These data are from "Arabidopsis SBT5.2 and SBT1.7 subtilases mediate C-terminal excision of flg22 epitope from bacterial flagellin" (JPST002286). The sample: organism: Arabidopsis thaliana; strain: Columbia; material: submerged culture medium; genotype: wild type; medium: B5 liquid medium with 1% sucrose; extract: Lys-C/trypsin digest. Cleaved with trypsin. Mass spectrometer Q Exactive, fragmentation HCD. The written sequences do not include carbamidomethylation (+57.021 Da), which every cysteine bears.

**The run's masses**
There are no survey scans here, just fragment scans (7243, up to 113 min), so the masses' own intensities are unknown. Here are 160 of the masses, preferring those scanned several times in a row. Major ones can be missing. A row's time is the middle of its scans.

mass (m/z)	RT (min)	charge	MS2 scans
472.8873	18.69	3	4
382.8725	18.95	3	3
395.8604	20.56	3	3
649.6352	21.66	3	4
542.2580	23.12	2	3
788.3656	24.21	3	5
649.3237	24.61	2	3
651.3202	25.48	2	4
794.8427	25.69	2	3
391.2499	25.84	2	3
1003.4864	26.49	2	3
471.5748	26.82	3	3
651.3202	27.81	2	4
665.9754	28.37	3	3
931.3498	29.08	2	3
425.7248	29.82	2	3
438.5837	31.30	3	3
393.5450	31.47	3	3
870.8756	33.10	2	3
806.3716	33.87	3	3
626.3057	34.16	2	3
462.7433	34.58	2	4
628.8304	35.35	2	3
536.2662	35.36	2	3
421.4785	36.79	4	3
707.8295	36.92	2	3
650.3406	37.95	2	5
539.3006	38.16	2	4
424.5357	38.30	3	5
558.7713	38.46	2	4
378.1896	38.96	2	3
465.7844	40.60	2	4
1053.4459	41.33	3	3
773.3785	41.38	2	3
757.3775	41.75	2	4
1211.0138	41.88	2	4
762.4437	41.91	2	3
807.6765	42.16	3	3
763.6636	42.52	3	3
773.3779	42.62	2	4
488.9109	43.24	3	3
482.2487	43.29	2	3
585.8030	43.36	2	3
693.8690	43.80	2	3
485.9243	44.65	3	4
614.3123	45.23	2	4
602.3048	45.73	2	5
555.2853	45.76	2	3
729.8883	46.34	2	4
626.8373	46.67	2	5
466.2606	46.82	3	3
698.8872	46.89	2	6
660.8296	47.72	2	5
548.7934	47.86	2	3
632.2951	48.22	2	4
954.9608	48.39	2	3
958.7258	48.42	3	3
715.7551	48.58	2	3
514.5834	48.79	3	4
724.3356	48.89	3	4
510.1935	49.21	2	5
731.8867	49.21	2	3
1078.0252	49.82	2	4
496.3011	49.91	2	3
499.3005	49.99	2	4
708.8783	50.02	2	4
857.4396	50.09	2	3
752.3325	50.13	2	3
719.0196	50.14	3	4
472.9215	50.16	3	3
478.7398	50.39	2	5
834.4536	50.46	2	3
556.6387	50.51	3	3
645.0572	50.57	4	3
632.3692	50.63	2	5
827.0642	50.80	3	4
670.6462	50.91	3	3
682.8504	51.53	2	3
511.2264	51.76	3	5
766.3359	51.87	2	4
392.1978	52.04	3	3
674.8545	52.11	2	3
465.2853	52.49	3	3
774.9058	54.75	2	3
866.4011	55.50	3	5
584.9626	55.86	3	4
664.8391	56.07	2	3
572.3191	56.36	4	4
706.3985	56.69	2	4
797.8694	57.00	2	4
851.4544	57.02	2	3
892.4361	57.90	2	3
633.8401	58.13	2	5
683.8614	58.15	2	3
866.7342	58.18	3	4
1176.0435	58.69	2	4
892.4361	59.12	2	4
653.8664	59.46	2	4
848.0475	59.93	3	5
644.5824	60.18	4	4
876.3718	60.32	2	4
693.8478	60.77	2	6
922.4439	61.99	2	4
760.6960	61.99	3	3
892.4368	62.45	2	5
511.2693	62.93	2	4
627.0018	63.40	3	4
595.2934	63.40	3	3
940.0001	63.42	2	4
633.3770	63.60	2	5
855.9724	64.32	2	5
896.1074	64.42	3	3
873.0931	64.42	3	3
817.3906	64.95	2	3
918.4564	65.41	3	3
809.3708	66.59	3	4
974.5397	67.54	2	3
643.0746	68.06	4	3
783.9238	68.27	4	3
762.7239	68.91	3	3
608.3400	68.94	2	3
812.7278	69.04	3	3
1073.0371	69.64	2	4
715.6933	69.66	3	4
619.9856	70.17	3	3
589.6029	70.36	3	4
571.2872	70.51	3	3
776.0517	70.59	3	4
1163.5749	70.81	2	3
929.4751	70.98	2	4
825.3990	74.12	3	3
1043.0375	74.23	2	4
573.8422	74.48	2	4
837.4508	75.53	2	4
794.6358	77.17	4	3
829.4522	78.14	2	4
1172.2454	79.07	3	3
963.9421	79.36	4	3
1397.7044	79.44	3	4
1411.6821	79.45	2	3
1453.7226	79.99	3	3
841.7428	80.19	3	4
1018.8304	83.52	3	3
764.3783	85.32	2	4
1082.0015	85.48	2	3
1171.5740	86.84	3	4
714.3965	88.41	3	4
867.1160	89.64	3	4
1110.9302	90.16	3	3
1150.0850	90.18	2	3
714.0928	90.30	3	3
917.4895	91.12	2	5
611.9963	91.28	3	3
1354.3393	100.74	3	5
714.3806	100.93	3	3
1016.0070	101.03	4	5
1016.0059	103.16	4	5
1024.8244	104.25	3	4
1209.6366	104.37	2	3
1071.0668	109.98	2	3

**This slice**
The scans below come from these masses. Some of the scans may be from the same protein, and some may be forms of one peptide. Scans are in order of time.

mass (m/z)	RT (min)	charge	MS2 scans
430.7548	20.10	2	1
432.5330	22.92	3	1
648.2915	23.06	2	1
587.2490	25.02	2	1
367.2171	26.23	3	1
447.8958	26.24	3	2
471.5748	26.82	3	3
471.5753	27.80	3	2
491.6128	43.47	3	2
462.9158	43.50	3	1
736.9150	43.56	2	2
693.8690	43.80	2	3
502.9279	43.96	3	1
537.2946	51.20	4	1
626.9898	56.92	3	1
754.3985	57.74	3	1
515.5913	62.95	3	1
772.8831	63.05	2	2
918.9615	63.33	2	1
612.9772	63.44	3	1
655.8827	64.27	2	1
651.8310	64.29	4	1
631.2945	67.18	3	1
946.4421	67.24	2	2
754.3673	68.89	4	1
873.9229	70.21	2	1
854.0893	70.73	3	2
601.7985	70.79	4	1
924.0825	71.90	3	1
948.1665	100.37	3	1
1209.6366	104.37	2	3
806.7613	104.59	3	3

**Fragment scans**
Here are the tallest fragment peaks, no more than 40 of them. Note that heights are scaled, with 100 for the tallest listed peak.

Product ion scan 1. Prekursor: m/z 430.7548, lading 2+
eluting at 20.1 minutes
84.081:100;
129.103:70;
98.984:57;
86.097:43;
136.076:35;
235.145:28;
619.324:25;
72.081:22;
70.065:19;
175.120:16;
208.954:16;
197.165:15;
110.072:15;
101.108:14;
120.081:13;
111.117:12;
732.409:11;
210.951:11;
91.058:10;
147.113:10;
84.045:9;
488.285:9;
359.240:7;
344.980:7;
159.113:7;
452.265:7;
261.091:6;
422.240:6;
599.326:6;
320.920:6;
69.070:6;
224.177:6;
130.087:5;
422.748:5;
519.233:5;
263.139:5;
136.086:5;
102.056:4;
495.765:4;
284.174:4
Interpreted peaks: 175.120: y1, 359.240: y3, 488.285: y4, 619.324: y5, 732.409: y6, 224.177: b2-H2O, 101.108: a1, 422.240: prec-NH3 2+, 84.045: E-H2O immonium, 84.081: K-NH3 immonium, 86.097: L/I immonium, 102.056: E immonium
Ranking: {"KLMEALR": "99%"}

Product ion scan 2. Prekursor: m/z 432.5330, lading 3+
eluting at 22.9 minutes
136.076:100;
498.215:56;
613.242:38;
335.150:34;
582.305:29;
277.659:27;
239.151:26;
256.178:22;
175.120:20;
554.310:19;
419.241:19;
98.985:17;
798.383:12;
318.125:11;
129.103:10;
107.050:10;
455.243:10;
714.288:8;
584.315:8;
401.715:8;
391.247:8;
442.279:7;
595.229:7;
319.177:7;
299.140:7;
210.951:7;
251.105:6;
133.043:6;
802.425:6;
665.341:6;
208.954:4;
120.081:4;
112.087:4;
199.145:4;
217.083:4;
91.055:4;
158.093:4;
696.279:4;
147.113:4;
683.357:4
Interpreted peaks: 175.120: y1, 335.150: y2, 498.215: y3, 613.242: y4, 714.288: y5, 256.178: b2, 419.241: b3, 582.305: b4, 683.357: b5, 798.383: b6, 158.093: y1-NH3, 318.125: y2-NH3, 595.229: y4-H2O, 696.279: y5-H2O, 239.151: b2-NH3, 665.341: b5-H2O, 391.247: a3, 554.310: a4, 217.083: internal TD, 112.087: R-NH3 immonium, 133.043: C(cam) immonium, 136.076: Y immonium
Ranking: {"VRYYTDYCR": "99%"}

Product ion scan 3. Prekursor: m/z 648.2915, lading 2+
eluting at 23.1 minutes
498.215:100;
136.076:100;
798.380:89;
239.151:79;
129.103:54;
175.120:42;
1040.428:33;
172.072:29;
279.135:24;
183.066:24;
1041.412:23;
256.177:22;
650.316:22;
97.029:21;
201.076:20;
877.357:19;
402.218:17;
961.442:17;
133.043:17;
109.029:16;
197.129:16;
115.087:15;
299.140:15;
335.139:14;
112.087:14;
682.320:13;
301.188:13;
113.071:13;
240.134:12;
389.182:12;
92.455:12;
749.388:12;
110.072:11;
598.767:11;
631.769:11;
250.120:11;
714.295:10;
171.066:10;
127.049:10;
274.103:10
Same neutral mass as scan 2, at another charge and at about the same time. Shared peaks include that scan's b2, b6, y1, y3 and y5.
Interpreted peaks: 175.120: y1, 498.215: y3, 714.295: y5, 877.357: y6, 1040.428: y7, 598.767: y8 2+, 256.177: b2, 798.380: b6, 961.442: b7, 239.151: b2-NH3, 402.218: b3-NH3, 112.087: R-NH3 immonium, 133.043: C(cam) immonium, 136.076: Y immonium
Ranking: {"VRYYTDYCR": "90%"}

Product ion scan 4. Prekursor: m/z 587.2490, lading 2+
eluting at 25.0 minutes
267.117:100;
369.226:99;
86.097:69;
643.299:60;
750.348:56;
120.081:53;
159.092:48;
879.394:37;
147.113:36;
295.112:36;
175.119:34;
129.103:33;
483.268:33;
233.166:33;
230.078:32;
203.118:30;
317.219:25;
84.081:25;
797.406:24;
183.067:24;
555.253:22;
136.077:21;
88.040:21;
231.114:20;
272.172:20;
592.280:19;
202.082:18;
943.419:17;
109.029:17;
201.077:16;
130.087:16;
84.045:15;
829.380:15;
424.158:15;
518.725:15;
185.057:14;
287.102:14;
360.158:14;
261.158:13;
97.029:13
Interpreted peaks: 147.113: y1, 317.219: y3, 592.280: y5, 750.348: y7, 879.394: y8, 295.112: b2, 424.158: b3, 129.103: y1-H2O, 130.087: y1-NH3, 231.114: b2-CH4SO, 360.158: b3-CH4SO, 267.117: a2, 555.253: prec-CH4SO 2+, 84.045: E-H2O immonium, 84.081: K-NH3 immonium, 86.097: L/I immonium, 88.040: D immonium, 120.081: F immonium
Ranking: {"M[Oxidation]FESACDGLK": "99%"}

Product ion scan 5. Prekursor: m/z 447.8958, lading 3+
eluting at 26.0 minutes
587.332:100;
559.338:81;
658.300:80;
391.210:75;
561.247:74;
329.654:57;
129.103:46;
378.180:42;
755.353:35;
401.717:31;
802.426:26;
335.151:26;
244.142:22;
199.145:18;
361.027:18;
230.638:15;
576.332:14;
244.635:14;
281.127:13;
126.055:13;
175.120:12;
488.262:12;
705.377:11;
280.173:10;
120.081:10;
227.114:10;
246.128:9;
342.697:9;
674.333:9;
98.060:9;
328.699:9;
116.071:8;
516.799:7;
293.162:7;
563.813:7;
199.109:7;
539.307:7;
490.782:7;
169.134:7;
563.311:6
Interpreted peaks: 175.120: y1, 335.151: y2, 561.247: y4, 281.127: y4 2+, 658.300: y5, 329.654: y5 2+, 755.353: y6, 378.180: y6 2+, 244.142: b2, 391.210: b3, 488.262: b4, 244.635: b4 2+, 587.332: b5, 342.697: b6 2+, 227.114: b2-NH3, 559.338: a5, 120.081: F immonium
Ranking: {"SRFPVPPPECR": "99%"}

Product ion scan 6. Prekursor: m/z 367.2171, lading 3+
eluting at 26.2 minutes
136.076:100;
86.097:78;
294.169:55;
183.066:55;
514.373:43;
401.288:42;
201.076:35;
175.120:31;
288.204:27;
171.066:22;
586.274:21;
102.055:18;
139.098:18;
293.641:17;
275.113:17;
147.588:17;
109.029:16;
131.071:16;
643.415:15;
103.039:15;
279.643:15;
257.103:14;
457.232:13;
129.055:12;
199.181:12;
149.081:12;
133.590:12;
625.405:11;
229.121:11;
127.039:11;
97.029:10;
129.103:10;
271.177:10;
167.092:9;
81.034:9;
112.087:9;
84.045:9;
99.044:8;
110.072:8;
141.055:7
Interpreted peaks: 175.120: y1, 288.204: y2, 401.288: y3, 514.373: y4, 643.415: y5, 294.169: b2, 147.588: b2 2+, 457.232: b3, 229.121: b3 2+, 586.274: b4, 293.641: b4 2+, 271.177: y2-NH3, 625.405: y5-H2O, 84.045: E-H2O immonium, 86.097: L/I immonium, 102.055: E immonium, 110.072: H immonium, 112.087: R-NH3 immonium, 136.076: Y immonium
Ranking: {"RHYELLIR": "50%", "RHYELLLR": "50%"}

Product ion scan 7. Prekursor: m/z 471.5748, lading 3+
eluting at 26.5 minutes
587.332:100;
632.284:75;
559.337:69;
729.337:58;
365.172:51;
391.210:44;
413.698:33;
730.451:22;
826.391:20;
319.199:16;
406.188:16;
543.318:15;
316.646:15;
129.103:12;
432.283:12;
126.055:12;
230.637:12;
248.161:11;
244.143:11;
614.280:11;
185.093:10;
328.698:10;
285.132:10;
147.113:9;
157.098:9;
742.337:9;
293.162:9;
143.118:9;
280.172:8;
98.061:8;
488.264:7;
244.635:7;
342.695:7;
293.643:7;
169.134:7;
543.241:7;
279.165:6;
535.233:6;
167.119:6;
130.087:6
Against scan 5, the neutral mass is about 71.04 Da heavier. Recurring here: scan 5's b2, b3, b4, b4 2+, b5 and b6 2+. Shifted by that mass, divided by the ion's charge: scan 5's y2 to 406.188 (y3 here), y4 to 632.284 (y5 here), y4 2+ to 316.646 (y5 2+ here), y5 to 729.337 (y6 here), y5 2+ to 365.172 (y6 2+ here).
Interpreted peaks: 406.188: y3, 535.233: y4, 632.284: y5, 316.646: y5 2+, 729.337: y6, 365.172: y6 2+, 826.391: y7, 413.698: y7 2+, 244.143: b2, 391.210: b3, 488.264: b4, 244.635: b4 2+, 587.332: b5, 342.695: b6 2+, 614.280: y5-H2O, 559.337: a5
Ranking: {"SRFPVPPPECRA": "99%"}

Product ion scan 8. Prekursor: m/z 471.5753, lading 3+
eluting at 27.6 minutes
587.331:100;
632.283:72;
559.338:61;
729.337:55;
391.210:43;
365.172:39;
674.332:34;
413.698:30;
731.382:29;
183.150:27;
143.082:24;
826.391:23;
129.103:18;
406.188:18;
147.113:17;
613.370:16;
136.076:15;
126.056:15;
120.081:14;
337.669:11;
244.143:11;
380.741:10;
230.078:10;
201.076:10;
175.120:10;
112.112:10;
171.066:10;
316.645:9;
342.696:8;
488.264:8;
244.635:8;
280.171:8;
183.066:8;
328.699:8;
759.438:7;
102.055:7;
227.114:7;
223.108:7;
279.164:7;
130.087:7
Same precursor as scan 7. The peaks in common include scan 7's b6 2+, y3, y5, y5 2+, y6, y6 2+, y7 and y7 2+.
Interpreted peaks: 406.188: y3, 632.283: y5, 316.645: y5 2+, 729.337: y6, 365.172: y6 2+, 826.391: y7, 413.698: y7 2+, 244.143: b2, 391.210: b3, 488.264: b4, 244.635: b4 2+, 587.331: b5, 342.696: b6 2+, 227.114: b2-NH3, 559.338: a5, 102.055: E immonium, 120.081: F immonium
Ranking: {"SRFPVPPPECRA": "99%"}

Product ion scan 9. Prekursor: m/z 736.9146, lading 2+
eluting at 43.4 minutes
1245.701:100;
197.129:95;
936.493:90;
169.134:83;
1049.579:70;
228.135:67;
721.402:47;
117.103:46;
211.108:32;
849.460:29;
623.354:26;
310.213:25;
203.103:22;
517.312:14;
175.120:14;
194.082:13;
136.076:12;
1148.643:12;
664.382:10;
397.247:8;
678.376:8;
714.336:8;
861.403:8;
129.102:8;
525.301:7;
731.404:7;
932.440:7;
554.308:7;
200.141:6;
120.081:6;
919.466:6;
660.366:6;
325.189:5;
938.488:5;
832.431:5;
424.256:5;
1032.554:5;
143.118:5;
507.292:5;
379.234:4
Interpreted peaks: 175.120: y1, 517.312: y5, 664.382: y6, 721.402: y7, 849.460: y8, 936.493: y9, 1049.579: y10, 1148.643: y11, 1245.701: y12, 623.354: y12 2+, 228.135: b2, 325.189: b3, 424.256: b4, 832.431: y8-NH3, 919.466: y9-NH3, 1032.554: y10-NH3, 678.376: y13-H2O 2+, 211.108: b2-NH3, 200.141: a2, 169.134: internal PV-CO, 197.129: internal PV, 310.213: internal PVI, 397.247: internal PVIS, 120.081: F immonium
Ranking: {"VQPVISQGFGATIR": "99%"}

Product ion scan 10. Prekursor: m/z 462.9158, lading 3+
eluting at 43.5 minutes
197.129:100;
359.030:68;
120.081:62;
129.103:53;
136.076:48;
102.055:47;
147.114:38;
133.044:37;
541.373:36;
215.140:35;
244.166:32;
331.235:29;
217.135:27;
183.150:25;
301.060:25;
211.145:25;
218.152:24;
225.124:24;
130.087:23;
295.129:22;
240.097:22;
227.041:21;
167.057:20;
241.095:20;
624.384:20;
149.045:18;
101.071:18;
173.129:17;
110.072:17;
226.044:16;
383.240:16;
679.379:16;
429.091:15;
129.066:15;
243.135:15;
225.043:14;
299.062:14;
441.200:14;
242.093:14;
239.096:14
Interpreted peaks: 147.114: y1, 218.152: y2, 331.235: y3, 541.373: y5, 243.135: b2, 129.103: y1-H2O, 130.087: y1-NH3, 225.124: b2-H2O, 441.200: b4-H2O, 102.055: a1, 215.140: a2, 133.044: C(cam) immonium
Ranking: {"ELESICNPIIAK": "90%"}

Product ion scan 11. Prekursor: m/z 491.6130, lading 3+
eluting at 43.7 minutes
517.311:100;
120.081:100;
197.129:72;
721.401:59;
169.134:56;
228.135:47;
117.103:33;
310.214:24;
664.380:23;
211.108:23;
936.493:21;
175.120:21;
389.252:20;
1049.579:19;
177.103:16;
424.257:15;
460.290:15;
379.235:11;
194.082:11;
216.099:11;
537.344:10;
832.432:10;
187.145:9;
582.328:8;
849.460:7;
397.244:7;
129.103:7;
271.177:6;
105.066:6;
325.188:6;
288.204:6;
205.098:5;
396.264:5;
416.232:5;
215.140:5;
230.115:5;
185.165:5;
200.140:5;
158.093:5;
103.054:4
The same neutral mass as scan 9, in a different charge state and at about the same time. Shared peaks include that scan's b4, y1, y5, y6, y7, y8, y9 and y10.
Interpreted peaks: 175.120: y1, 288.204: y2, 389.252: y3, 460.290: y4, 517.311: y5, 664.380: y6, 721.401: y7, 849.460: y8, 936.493: y9, 1049.579: y10, 228.135: b2, 325.188: b3, 424.257: b4, 537.344: b5, 158.093: y1-NH3, 271.177: y2-NH3, 832.432: y8-NH3, 416.232: y8-H2O 2+, 211.108: b2-NH3, 200.140: a2, 396.264: a4, 169.134: internal PV-CO, 177.103: internal GF-CO, 187.145: internal TI-CO, 197.129: internal PV, 205.098: internal GF, 215.140: internal TI, 216.099: internal SQ, 230.115: internal GAT, 310.214: internal PVI, 397.244: internal PVIS, 582.328: internal PVISQG, 120.081: F immonium
Ranking: {"VQPVISQGFGATIR": "99%"}

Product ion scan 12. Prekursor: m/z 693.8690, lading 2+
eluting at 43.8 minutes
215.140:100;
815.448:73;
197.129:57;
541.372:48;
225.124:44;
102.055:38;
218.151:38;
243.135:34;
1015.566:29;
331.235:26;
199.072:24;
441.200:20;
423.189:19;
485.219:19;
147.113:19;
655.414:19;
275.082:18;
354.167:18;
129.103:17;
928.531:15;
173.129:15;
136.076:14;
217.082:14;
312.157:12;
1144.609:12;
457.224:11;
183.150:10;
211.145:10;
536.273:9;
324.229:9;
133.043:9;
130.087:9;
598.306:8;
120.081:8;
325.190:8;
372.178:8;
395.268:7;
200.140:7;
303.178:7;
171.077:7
The same neutral mass as scan 10, at another charge and at about the same time. The peaks in common include scan 10's b2, y1, y2, y3 and y5.
Interpreted peaks: 147.113: y1, 218.151: y2, 331.235: y3, 541.372: y5, 655.414: y6, 815.448: y7, 928.531: y8, 1015.566: y9, 1144.609: y10, 243.135: b2, 372.178: b3, 129.103: y1-H2O, 130.087: y1-NH3, 200.140: y2-H2O, 225.124: b2-H2O, 354.167: b3-H2O, 441.200: b4-H2O, 102.055: a1, 215.140: a2, 183.150: internal PI-CO, 199.072: internal ES-H2O, 211.145: internal PI, 217.082: internal ES, 275.082: internal CN, 324.229: internal PII, 325.190: internal NPI, 395.268: internal PIIA, 485.219: internal ICNP, 133.043: C(cam) immonium
Ranking: {"ELESICNPIIAK": "99%"}

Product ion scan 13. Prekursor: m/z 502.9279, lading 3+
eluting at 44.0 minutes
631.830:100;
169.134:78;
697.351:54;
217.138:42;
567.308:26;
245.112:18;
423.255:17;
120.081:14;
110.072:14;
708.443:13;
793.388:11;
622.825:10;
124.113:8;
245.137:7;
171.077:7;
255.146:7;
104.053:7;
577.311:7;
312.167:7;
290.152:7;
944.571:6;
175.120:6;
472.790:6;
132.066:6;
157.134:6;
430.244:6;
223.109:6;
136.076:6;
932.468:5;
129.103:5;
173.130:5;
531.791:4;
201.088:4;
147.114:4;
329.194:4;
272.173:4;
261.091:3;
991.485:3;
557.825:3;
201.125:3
Interpreted peaks: 175.120: y1, 272.173: y2, 329.194: y3, 430.244: y4, 577.311: y5, 793.388: y7, 531.791: y9 2+, 567.308: y10 2+, 631.830: y11 2+, 697.351: y12 2+, 255.146: y2-NH3, 312.167: y3-NH3, 932.468: y8-NH3, 622.825: y11-H2O 2+, 217.138: a2, 201.088: internal EA, 261.091: internal ME, 104.053: M immonium, 120.081: F immonium
Ranking: {"LMEALRSEFTGPR": "99%"}

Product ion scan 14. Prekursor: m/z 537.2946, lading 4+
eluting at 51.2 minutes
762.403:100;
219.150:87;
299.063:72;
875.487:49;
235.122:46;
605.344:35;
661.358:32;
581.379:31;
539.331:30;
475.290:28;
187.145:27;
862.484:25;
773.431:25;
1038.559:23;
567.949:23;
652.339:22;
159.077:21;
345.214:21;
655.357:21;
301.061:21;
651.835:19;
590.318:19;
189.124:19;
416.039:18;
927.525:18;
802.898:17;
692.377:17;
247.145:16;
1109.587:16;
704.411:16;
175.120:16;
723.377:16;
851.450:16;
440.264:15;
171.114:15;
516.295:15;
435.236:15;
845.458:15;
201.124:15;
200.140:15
Interpreted peaks: 475.290: y4, 590.318: y5, 661.358: y6, 762.403: y7, 875.487: y8, 1038.559: y9, 1109.587: y10, 247.145: b2, 219.150: a2, 435.236: internal PHVT, 605.344: internal PHVTVA
Ranking: {"FVPHVTVAVSAYLTADEAKK": "90%"}

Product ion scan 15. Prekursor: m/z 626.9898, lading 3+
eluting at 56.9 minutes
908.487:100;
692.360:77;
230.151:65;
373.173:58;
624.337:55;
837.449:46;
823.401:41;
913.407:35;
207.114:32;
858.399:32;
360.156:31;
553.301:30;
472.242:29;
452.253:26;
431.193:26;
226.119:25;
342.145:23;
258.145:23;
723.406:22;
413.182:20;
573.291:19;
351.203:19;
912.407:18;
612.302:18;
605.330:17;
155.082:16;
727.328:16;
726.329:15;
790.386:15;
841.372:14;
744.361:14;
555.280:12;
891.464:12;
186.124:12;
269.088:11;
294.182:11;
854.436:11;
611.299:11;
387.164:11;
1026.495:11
Interpreted peaks: nothing assigned
Ranking: no confident match

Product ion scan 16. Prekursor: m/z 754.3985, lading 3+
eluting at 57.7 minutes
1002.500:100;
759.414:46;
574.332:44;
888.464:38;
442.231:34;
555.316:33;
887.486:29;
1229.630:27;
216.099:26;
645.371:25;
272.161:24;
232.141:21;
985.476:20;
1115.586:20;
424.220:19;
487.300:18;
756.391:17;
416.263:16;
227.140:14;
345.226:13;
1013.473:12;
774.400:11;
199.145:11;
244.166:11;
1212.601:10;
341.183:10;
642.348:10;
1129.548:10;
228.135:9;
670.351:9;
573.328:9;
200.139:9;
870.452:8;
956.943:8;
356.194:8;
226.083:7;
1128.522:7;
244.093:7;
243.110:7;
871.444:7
Interpreted peaks: nothing assigned
Ranking: no peptide assigned

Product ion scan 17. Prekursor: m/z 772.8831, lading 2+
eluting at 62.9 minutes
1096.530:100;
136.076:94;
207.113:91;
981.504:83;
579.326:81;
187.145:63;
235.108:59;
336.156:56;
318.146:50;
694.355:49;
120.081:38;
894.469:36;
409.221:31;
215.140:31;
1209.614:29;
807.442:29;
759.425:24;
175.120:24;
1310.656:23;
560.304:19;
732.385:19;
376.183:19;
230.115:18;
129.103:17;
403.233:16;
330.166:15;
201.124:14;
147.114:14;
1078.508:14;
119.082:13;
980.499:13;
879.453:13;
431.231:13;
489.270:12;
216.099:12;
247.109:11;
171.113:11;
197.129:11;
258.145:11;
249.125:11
Interpreted peaks: 175.120: y1, 409.221: y3, 579.326: y5, 694.355: y6, 807.442: y7, 894.469: y8, 981.504: y9, 1096.530: y10, 1209.614: y11, 1310.656: y12, 235.108: b2, 336.156: b3, 318.146: b3-H2O, 431.231: b4-H2O, 207.113: a2, 171.113: internal GL, 187.145: internal TL-CO, 197.129: internal TL-H2O, 201.124: internal SL, 215.140: internal TL, 258.145: internal GLS, 330.166: internal TLD, 120.081: F immonium, 136.076: Y immonium
Ranking: {"AYTLDSSLDGLSFR": "99%"}

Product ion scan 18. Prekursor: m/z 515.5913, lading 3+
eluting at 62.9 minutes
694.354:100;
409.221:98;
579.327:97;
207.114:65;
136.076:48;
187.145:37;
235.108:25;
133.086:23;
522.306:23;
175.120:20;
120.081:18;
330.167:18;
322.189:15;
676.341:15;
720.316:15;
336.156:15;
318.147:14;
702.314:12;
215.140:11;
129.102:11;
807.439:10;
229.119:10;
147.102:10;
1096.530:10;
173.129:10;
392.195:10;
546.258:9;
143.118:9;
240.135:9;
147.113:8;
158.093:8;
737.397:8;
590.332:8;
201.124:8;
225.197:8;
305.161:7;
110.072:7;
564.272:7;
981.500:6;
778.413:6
The same neutral mass as scan 17, in a different charge state and at about the same time. Shared peaks include scan 17's b3, y1, y3, y5, y6, y7, y9 and y10.
Interpreted peaks: 175.120: y1, 322.189: y2, 409.221: y3, 522.306: y4, 579.327: y5, 694.354: y6, 807.439: y7, 981.500: y9, 1096.530: y10, 235.108: b2, 336.156: b3, 564.272: b5, 158.093: y1-NH3, 305.161: y2-NH3, 392.195: y3-NH3, 676.341: y6-H2O, 318.147: b3-H2O, 546.258: b5-H2O, 720.316: b7-H2O, 207.114: a2, 173.129: internal SL-CO, 187.145: internal TL-CO, 201.124: internal SL, 215.140: internal TL, 229.119: internal LD, 330.167: internal TLD, 120.081: F immonium, 136.076: Y immonium
Ranking: {"AYTLDSSLDGLSFR": "99%"}

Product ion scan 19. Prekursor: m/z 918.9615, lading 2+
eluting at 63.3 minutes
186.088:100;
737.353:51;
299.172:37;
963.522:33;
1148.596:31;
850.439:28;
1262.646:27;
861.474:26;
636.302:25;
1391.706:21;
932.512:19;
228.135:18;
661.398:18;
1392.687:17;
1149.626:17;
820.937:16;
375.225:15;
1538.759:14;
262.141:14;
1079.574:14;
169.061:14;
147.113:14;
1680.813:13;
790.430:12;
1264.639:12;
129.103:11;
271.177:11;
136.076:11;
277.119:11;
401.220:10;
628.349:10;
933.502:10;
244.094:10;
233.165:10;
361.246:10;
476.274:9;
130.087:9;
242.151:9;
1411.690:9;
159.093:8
Interpreted peaks: 147.113: y1, 262.141: y2, 375.225: y3, 476.274: y4, 636.302: y5, 737.353: y6, 850.439: y7, 963.522: y8, 1148.596: y10, 1262.646: y11, 1538.759: y13, 186.088: b2, 299.172: b3, 129.103: y1-H2O, 130.087: y1-NH3, 169.061: b2-NH3, 271.177: a3, 228.135: internal NI, 242.151: internal QL, 244.094: internal EN, 277.119: internal FE
Ranking: {"ANIFENGQLLTCTLDK": "99%"}

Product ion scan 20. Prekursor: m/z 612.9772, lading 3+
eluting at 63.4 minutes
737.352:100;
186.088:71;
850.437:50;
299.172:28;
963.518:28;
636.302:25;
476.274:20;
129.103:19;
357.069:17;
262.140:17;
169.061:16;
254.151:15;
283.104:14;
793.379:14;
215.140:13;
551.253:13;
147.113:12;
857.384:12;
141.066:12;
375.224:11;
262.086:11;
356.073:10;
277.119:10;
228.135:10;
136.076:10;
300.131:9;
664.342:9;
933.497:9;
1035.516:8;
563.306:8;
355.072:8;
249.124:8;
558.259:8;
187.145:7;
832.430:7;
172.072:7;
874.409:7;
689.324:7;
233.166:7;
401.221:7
Same neutral mass as scan 19, in a different charge state and at about the same time. The peaks in common include scan 19's y1, y2, y3, y4, y5, y6, y7 and y8.
Interpreted peaks: 147.113: y1, 262.140: y2, 375.224: y3, 476.274: y4, 636.302: y5, 737.352: y6, 850.437: y7, 963.518: y8, 186.088: b2, 299.172: b3, 689.324: b6, 874.409: b8, 129.103: y1-H2O, 832.430: y7-H2O, 169.061: b2-NH3, 558.259: b5-NH3, 857.384: b8-NH3, 172.072: internal NG, 187.145: internal LT-CO, 215.140: internal LT, 228.135: internal NI, 249.124: internal FE-CO, 262.086: internal TC, 277.119: internal FE, 300.131: internal NGQ
Ranking: {"ANIFENGQLLTCTLDK": "99%"}

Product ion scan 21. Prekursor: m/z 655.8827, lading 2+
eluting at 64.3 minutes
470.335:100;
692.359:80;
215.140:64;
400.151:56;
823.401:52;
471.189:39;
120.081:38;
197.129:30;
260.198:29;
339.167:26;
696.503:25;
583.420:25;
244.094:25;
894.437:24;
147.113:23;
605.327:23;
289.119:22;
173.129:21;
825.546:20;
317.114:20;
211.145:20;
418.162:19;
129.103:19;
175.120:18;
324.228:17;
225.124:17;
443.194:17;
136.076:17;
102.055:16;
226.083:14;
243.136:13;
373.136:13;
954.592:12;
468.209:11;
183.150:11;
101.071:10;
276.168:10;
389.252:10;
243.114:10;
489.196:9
Interpreted peaks: 147.113: y1, 260.198: y2, 470.335: y4, 583.420: y5, 696.503: y6, 825.546: y7, 954.592: y8, 243.136: b2, 129.103: y1-H2O, 225.124: b2-H2O, 339.167: b3-H2O, 468.209: b4-H2O, 102.055: a1, 215.140: a2, 324.228: internal LLP, 373.136: internal NEE
Ranking: {"ELNEELLPILK": "99%"}

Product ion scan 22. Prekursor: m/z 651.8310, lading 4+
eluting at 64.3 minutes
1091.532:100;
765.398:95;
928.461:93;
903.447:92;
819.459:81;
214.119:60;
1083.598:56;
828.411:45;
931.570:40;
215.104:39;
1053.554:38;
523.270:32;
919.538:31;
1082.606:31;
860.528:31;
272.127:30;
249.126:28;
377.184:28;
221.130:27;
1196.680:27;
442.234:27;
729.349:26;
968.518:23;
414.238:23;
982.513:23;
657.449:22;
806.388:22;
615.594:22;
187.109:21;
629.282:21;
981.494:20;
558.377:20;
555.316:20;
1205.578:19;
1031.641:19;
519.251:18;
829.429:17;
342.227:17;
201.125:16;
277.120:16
Interpreted peaks: 806.388: y8, 903.447: y9, 442.234: b4, 729.349: b7, 828.411: b8, 201.125: y2-NH3, 981.494: b10-NH3, 414.238: a4
Ranking: {"SKPETGEVIGVFESLQPSDTDLGAK": "60%"}

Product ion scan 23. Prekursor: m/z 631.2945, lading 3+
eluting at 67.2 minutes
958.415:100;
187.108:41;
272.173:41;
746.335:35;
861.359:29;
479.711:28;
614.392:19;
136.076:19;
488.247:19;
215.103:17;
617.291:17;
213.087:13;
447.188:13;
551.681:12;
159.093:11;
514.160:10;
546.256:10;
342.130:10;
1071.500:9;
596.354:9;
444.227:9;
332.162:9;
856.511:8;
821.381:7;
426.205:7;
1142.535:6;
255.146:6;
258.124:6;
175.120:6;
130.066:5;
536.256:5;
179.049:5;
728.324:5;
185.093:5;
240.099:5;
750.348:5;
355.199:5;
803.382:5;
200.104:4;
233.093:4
Interpreted peaks: 175.120: y1, 272.173: y2, 488.247: y4, 617.291: y5, 746.335: y6, 861.359: y7, 958.415: y8, 479.711: y8 2+, 1071.500: y9, 536.256: y9 2+, 1142.535: y10, 215.103: b2, 750.348: b6, 821.381: b7, 255.146: y2-NH3, 728.324: y6-H2O, 447.188: b4-H2O, 546.256: b5-H2O, 803.382: b7-H2O, 187.108: a2, 185.093: internal PD-CO, 213.087: internal PD, 258.124: internal WA, 342.130: internal PDE, 444.227: internal SVWA, 136.076: Y immonium, 159.093: W immonium
Ranking: {"DVYSVWALPDEESEPR": "99%"}

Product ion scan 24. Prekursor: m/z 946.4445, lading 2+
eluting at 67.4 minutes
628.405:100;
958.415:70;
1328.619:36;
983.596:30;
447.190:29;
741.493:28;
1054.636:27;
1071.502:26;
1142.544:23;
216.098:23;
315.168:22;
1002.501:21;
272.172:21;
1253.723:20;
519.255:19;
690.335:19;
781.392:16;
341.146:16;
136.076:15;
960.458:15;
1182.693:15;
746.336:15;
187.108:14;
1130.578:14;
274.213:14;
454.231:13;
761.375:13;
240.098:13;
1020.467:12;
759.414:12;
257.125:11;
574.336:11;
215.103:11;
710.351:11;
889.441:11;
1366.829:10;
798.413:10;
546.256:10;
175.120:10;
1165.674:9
The same neutral mass as scan 23, at another charge and at about the same time. Recurring here: that scan's b2, y1, y2, y6, y8, y9 and y10.
Interpreted peaks: 175.120: y1, 272.172: y2, 746.336: y6, 958.415: y8, 1071.502: y9, 1142.544: y10, 1328.619: y11, 215.103: b2, 447.190: b4-H2O, 546.256: b5-H2O, 187.108: a2, 136.076: Y immonium
Ranking: {"DVYSVWALPDEESEPR": "90%"}

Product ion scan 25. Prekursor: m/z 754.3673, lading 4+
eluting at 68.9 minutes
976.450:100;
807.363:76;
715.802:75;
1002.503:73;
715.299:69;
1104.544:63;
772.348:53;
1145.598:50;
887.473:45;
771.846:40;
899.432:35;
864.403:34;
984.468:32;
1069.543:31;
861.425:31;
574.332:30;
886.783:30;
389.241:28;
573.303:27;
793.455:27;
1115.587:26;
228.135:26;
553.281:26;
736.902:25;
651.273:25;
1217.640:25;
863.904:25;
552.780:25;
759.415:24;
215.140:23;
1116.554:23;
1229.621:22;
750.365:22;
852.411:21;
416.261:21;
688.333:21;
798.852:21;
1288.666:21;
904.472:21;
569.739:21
Interpreted peaks: 389.241: y3, 861.425: y7, 976.450: y8, 1104.544: y9, 552.780: y9 2+, 1217.640: y10, 1288.666: y11, 736.902: y13 2+, 1069.543: y18 2+, 569.739: b9 2+, 651.273: b10 2+, 715.299: b11 2+, 771.846: b12 2+, 807.363: b13 2+, 863.904: b14 2+, 899.432: b15 2+, 798.852: b13-NH3 2+, 553.281: y9 2+ isotope, 715.802: b11 2+ isotope, 772.348: b12 2+ isotope, 864.403: b14 2+ isotope
Ranking: {"NDQPRHETCYQIALAIKDEVEDLEK": "99%"}

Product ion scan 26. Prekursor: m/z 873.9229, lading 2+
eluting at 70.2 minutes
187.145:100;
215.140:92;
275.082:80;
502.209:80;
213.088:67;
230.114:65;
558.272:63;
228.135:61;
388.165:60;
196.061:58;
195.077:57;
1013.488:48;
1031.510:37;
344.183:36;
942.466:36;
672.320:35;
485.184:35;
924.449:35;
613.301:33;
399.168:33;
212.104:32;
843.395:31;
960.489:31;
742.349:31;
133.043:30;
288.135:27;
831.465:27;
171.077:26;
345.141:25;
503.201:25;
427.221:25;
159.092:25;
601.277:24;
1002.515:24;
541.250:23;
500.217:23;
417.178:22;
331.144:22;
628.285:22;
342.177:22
Interpreted peaks: 230.114: y2, 215.140: b2, 344.183: b3, 1031.510: b9, 212.104: y2-H2O, 213.088: y2-NH3, 427.221: b4-H2O, 613.301: b5-H2O, 742.349: b6-H2O, 843.395: b7-H2O, 942.466: b8-H2O, 1013.488: b9-H2O, 187.145: a2, 331.144: internal AVC, 342.177: internal NLN, 388.165: internal CNL, 399.168: internal ETW-H2O, 417.178: internal ETW, 502.209: internal CNLN, 133.043: C(cam) immonium, 159.092: W immonium
Ranking: {"TLETWETVAVCNLNP": "90%"}

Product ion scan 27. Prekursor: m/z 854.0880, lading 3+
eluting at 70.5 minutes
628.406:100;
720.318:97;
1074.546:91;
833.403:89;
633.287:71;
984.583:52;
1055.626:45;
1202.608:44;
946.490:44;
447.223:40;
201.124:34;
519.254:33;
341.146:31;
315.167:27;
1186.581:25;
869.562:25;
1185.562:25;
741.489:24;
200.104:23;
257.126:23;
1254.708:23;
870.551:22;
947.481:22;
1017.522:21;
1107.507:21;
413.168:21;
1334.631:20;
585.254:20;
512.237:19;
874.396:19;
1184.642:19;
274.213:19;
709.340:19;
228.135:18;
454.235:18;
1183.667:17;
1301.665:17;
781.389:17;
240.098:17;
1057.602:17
Interpreted peaks: 447.223: y4, 633.287: y6, 720.318: y7, 833.403: y8, 946.490: y9, 1017.522: y10, 1074.546: y11, 1202.608: y12, 1301.665: y13, 201.124: b2, 315.167: b3, 200.104: internal GAA, 228.135: internal IN, 257.126: internal QGA, 413.168: internal PDEA, 512.237: internal PDEAV
Ranking: {"SINPDEAVAYGAAVQGAILSGEGNEK": "90%"}

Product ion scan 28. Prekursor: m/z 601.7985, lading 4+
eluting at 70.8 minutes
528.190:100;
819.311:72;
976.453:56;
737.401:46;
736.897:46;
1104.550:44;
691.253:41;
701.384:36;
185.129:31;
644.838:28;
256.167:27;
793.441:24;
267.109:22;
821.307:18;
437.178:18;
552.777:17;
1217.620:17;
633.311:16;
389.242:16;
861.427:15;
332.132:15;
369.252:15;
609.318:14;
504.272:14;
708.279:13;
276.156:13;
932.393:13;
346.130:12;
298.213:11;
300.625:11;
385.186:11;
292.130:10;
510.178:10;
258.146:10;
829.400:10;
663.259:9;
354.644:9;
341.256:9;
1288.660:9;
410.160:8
Relative to scan 25, this peptide measures about 610.28 Da lighter. Shared peaks include scan 25's y3, y7, y8, y9, y9 2+, y10, y11 and y13 2+. Shifted by that mass, divided by the ion's charge: scan 25's b10 2+ to 346.130 (b5 2+ here), b11 2+ to 410.160 (b6 2+ here).
Interpreted peaks: 276.156: y2, 389.242: y3, 504.272: y4, 633.311: y5, 861.427: y7, 976.453: y8, 1104.550: y9, 552.777: y9 2+, 1217.620: y10, 609.318: y10 2+, 1288.660: y11, 644.838: y11 2+, 701.384: y12 2+, 736.897: y13 2+, 793.441: y14 2+, 267.109: b2, 528.190: b4, 691.253: b5, 346.130: b5 2+, 819.311: b6, 410.160: b6 2+, 932.393: b7, 258.146: y2-H2O, 510.178: b4-H2O, 663.259: a5, 185.129: internal IA, 256.167: internal ALA, 292.130: internal YQ, 298.213: internal IAL, 369.252: internal IALA, 737.401: y13 2+ isotope
Ranking: {"HETCYQIALAIKDEVEDLEK": "99%"}

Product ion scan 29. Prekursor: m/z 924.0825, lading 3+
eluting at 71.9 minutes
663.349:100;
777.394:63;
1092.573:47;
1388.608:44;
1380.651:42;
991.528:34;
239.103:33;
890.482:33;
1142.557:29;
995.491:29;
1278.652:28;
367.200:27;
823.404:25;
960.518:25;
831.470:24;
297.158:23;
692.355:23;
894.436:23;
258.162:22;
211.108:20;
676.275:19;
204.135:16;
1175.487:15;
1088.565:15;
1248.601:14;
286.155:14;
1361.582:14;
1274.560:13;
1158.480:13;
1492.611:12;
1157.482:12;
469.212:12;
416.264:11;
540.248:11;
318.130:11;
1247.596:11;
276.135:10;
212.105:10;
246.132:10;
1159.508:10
Interpreted peaks: 204.135: y2, 367.200: y3, 663.349: y6, 777.394: y7, 890.482: y8, 991.528: y9, 1092.573: y10, 1278.652: y11, 286.155: b2, 676.275: b5, 1175.487: b10, 1361.582: b11, 1492.611: b12, 1157.482: b10-H2O, 258.162: a2, 212.105: internal PN, 297.158: internal PAQ, 318.130: internal WM, 1158.480: b10-H2O isotope
Ranking: {"WVTCEPNSNSWMWTTLNPAQYGK": "99%"}

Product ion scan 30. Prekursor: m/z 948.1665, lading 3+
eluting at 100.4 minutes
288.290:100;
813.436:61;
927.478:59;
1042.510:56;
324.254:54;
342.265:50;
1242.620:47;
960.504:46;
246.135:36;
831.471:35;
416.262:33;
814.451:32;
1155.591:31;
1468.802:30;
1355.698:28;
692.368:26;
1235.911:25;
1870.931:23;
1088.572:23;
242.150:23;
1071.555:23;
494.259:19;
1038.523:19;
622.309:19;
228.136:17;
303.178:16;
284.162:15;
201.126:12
Interpreted peaks: 813.436: y7, 927.478: y8, 1042.510: y9, 1155.591: y10, 1242.620: y11, 1355.698: y12, 1468.802: y13, 692.368: b6, 284.162: b3-H2O
Ranking: {"STIQVYPGAWSAILISLDNPGAWNLR": "90%"}

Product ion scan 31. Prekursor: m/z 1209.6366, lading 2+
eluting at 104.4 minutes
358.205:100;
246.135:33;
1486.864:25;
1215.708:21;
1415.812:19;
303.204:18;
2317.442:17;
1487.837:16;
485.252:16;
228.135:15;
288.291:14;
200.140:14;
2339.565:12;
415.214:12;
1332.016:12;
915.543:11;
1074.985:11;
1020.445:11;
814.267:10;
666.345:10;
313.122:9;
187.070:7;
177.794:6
Interpreted peaks: 303.204: y3, 1215.708: y12, 1415.812: y14, 1486.864: y15, 228.135: b2, 485.252: b4, 200.140: a2
Ranking: {"NIWANDFAASLSTLQALEGIVGK": "90%"}

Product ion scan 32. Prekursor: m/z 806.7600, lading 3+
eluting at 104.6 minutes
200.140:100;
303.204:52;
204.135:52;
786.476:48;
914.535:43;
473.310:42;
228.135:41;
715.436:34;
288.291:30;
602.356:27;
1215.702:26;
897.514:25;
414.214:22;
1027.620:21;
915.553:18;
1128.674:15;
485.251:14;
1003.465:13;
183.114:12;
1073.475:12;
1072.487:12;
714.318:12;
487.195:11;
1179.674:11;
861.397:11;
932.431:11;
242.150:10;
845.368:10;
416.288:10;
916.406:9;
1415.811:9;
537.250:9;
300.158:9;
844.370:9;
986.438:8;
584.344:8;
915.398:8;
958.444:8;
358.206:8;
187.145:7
The same neutral mass as scan 31, in a different charge state and at about the same time. The peaks in common include that scan's b2, b4, y3, y12 and y14.
Interpreted peaks: 204.135: y2, 303.204: y3, 416.288: y4, 473.310: y5, 602.356: y6, 715.436: y7, 786.476: y8, 914.535: y9, 1027.620: y10, 1128.674: y11, 1215.702: y12, 1415.811: y14, 228.135: b2, 414.214: b3, 485.251: b4, 714.318: b6, 861.397: b7, 932.431: b8, 1003.465: b9, 584.344: y6-H2O, 897.514: y9-NH3, 844.370: b7-NH3, 915.398: b8-NH3, 986.438: b9-NH3, 1072.487: b10-H2O, 1073.475: b10-NH3, 200.140: a2, 242.150: internal LQ, 300.158: internal LEG, 487.195: internal WAND
Ranking: {"NIWANDFAASLSTLQALEGIVGK": "99%"}

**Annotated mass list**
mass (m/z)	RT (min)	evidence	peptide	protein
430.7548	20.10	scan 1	KLMEALR	At4g18930 (or a close relative)
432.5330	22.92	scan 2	VRYYTDYCR	EP3
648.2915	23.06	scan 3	VRYYTDYCR	EP3
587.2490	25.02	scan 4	M[Oxidation]FESACDGLK	At4g18930
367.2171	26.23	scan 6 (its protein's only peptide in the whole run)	RHYELLIR (I or L uncertain)	RL3 (or a close relative) (rests on one peptide)
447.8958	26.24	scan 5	SRFPVPPPECR	XTH6
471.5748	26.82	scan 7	SRFPVPPPECRA	XTH6
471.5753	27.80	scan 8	SRFPVPPPECRA	XTH6
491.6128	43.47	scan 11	VQPVISQGFGATIR	EP3
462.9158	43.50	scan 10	ELESICNPIIAK	HSP70-1 (or a close relative)
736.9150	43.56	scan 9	VQPVISQGFGATIR	EP3
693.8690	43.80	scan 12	ELESICNPIIAK	HSP70-1 (or a close relative)
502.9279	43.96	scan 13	LMEALRSEFTGPR	At4g18930
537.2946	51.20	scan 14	FVPHVTVAVSAYLTADEAKK	At4g18930
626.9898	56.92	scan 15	no label	-
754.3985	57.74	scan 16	no label	-
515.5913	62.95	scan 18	AYTLDSSLDGLSFR	At4g18930
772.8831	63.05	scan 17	AYTLDSSLDGLSFR	At4g18930
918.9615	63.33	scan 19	ANIFENGQLLTCTLDK	XTH14
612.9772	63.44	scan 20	ANIFENGQLLTCTLDK	XTH14
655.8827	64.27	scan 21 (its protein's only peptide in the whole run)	ELNEELLPILK	PAP17 (rests on one peptide)
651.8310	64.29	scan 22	SKPETGEVIGVFESLQPSDTDLGAK (uncertain)	PSBO1 (or a close relative), if the peptide is right
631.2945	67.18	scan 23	DVYSVWALPDEESEPR	At4g18930
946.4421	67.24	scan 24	DVYSVWALPDEESEPR	At4g18930
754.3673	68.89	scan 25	NDQPRHETCYQIALAIKDEVEDLEK	MS1 (or a close relative)
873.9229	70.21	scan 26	TLETWETVAVCNLNP	At4g18930
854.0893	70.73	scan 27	SINPDEAVAYGAAVQGAILSGEGNEK	HSP70-1
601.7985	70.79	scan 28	HETCYQIALAIKDEVEDLEK	MS1 (or a close relative)
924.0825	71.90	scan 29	WVTCEPNSNSWMWTTLNPAQYGK	XTH14
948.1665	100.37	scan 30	STIQVYPGAWSAILISLDNPGAWNLR	SKU5
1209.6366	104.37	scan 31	NIWANDFAASLSTLQALEGIVGK	MS1
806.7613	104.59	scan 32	NIWANDFAASLSTLQALEGIVGK	MS1

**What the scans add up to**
- Scans 1, 4, 13, 14, 17, 18, 23, 24 and 26: 7 peptides of Cyclic phosphodiesterase (At4g18930, O04147, Arabidopsis thaliana). These scans cover residues 7-22, 25-68, 139-152 and 167-181 of its 181 residues. 1 of the peptides could also come from a close relative.
- Scans 2, 3, 9 and 11: 2 peptides of Endochitinase EP3 (EP3, Q9M2U5, Arabidopsis thaliana). These scans cover residues 220-233 and 253-261 of its 273 residues.
- Scans 5, 7 and 8: 2 peptides of Probable xyloglucan endotransglucosylase/hydrolase protein 6 (XTH6, Q8LF99, Arabidopsis thaliana). These scans cover residues 281-292 of its 292 residues.
- Scans 10, 12 and 27: 2 peptides of Heat shock 70 kDa protein 1 (HSP70-1, P22953, Arabidopsis thaliana). These scans cover residues 368-393 and 604-615 of its 651 residues. 1 of the peptides could also come from a close relative.
- Scans 19, 20 and 29: 2 peptides of Xyloglucan endotransglucosylase/hydrolase protein 14 (XTH14, Q9ZSU4, Arabidopsis thaliana). These scans cover residues 43-58 and 235-257 of its 287 residues.
- Scans 25, 28, 31 and 32: 3 peptides of 5-methyltetrahydropteroyltriglutamate--homocysteine methyltransferase 1 (MS1, O50008, Arabidopsis thaliana). These scans cover residues 297-319 and 572-596 of its 765 residues. 2 of the peptides could also come from a close relative.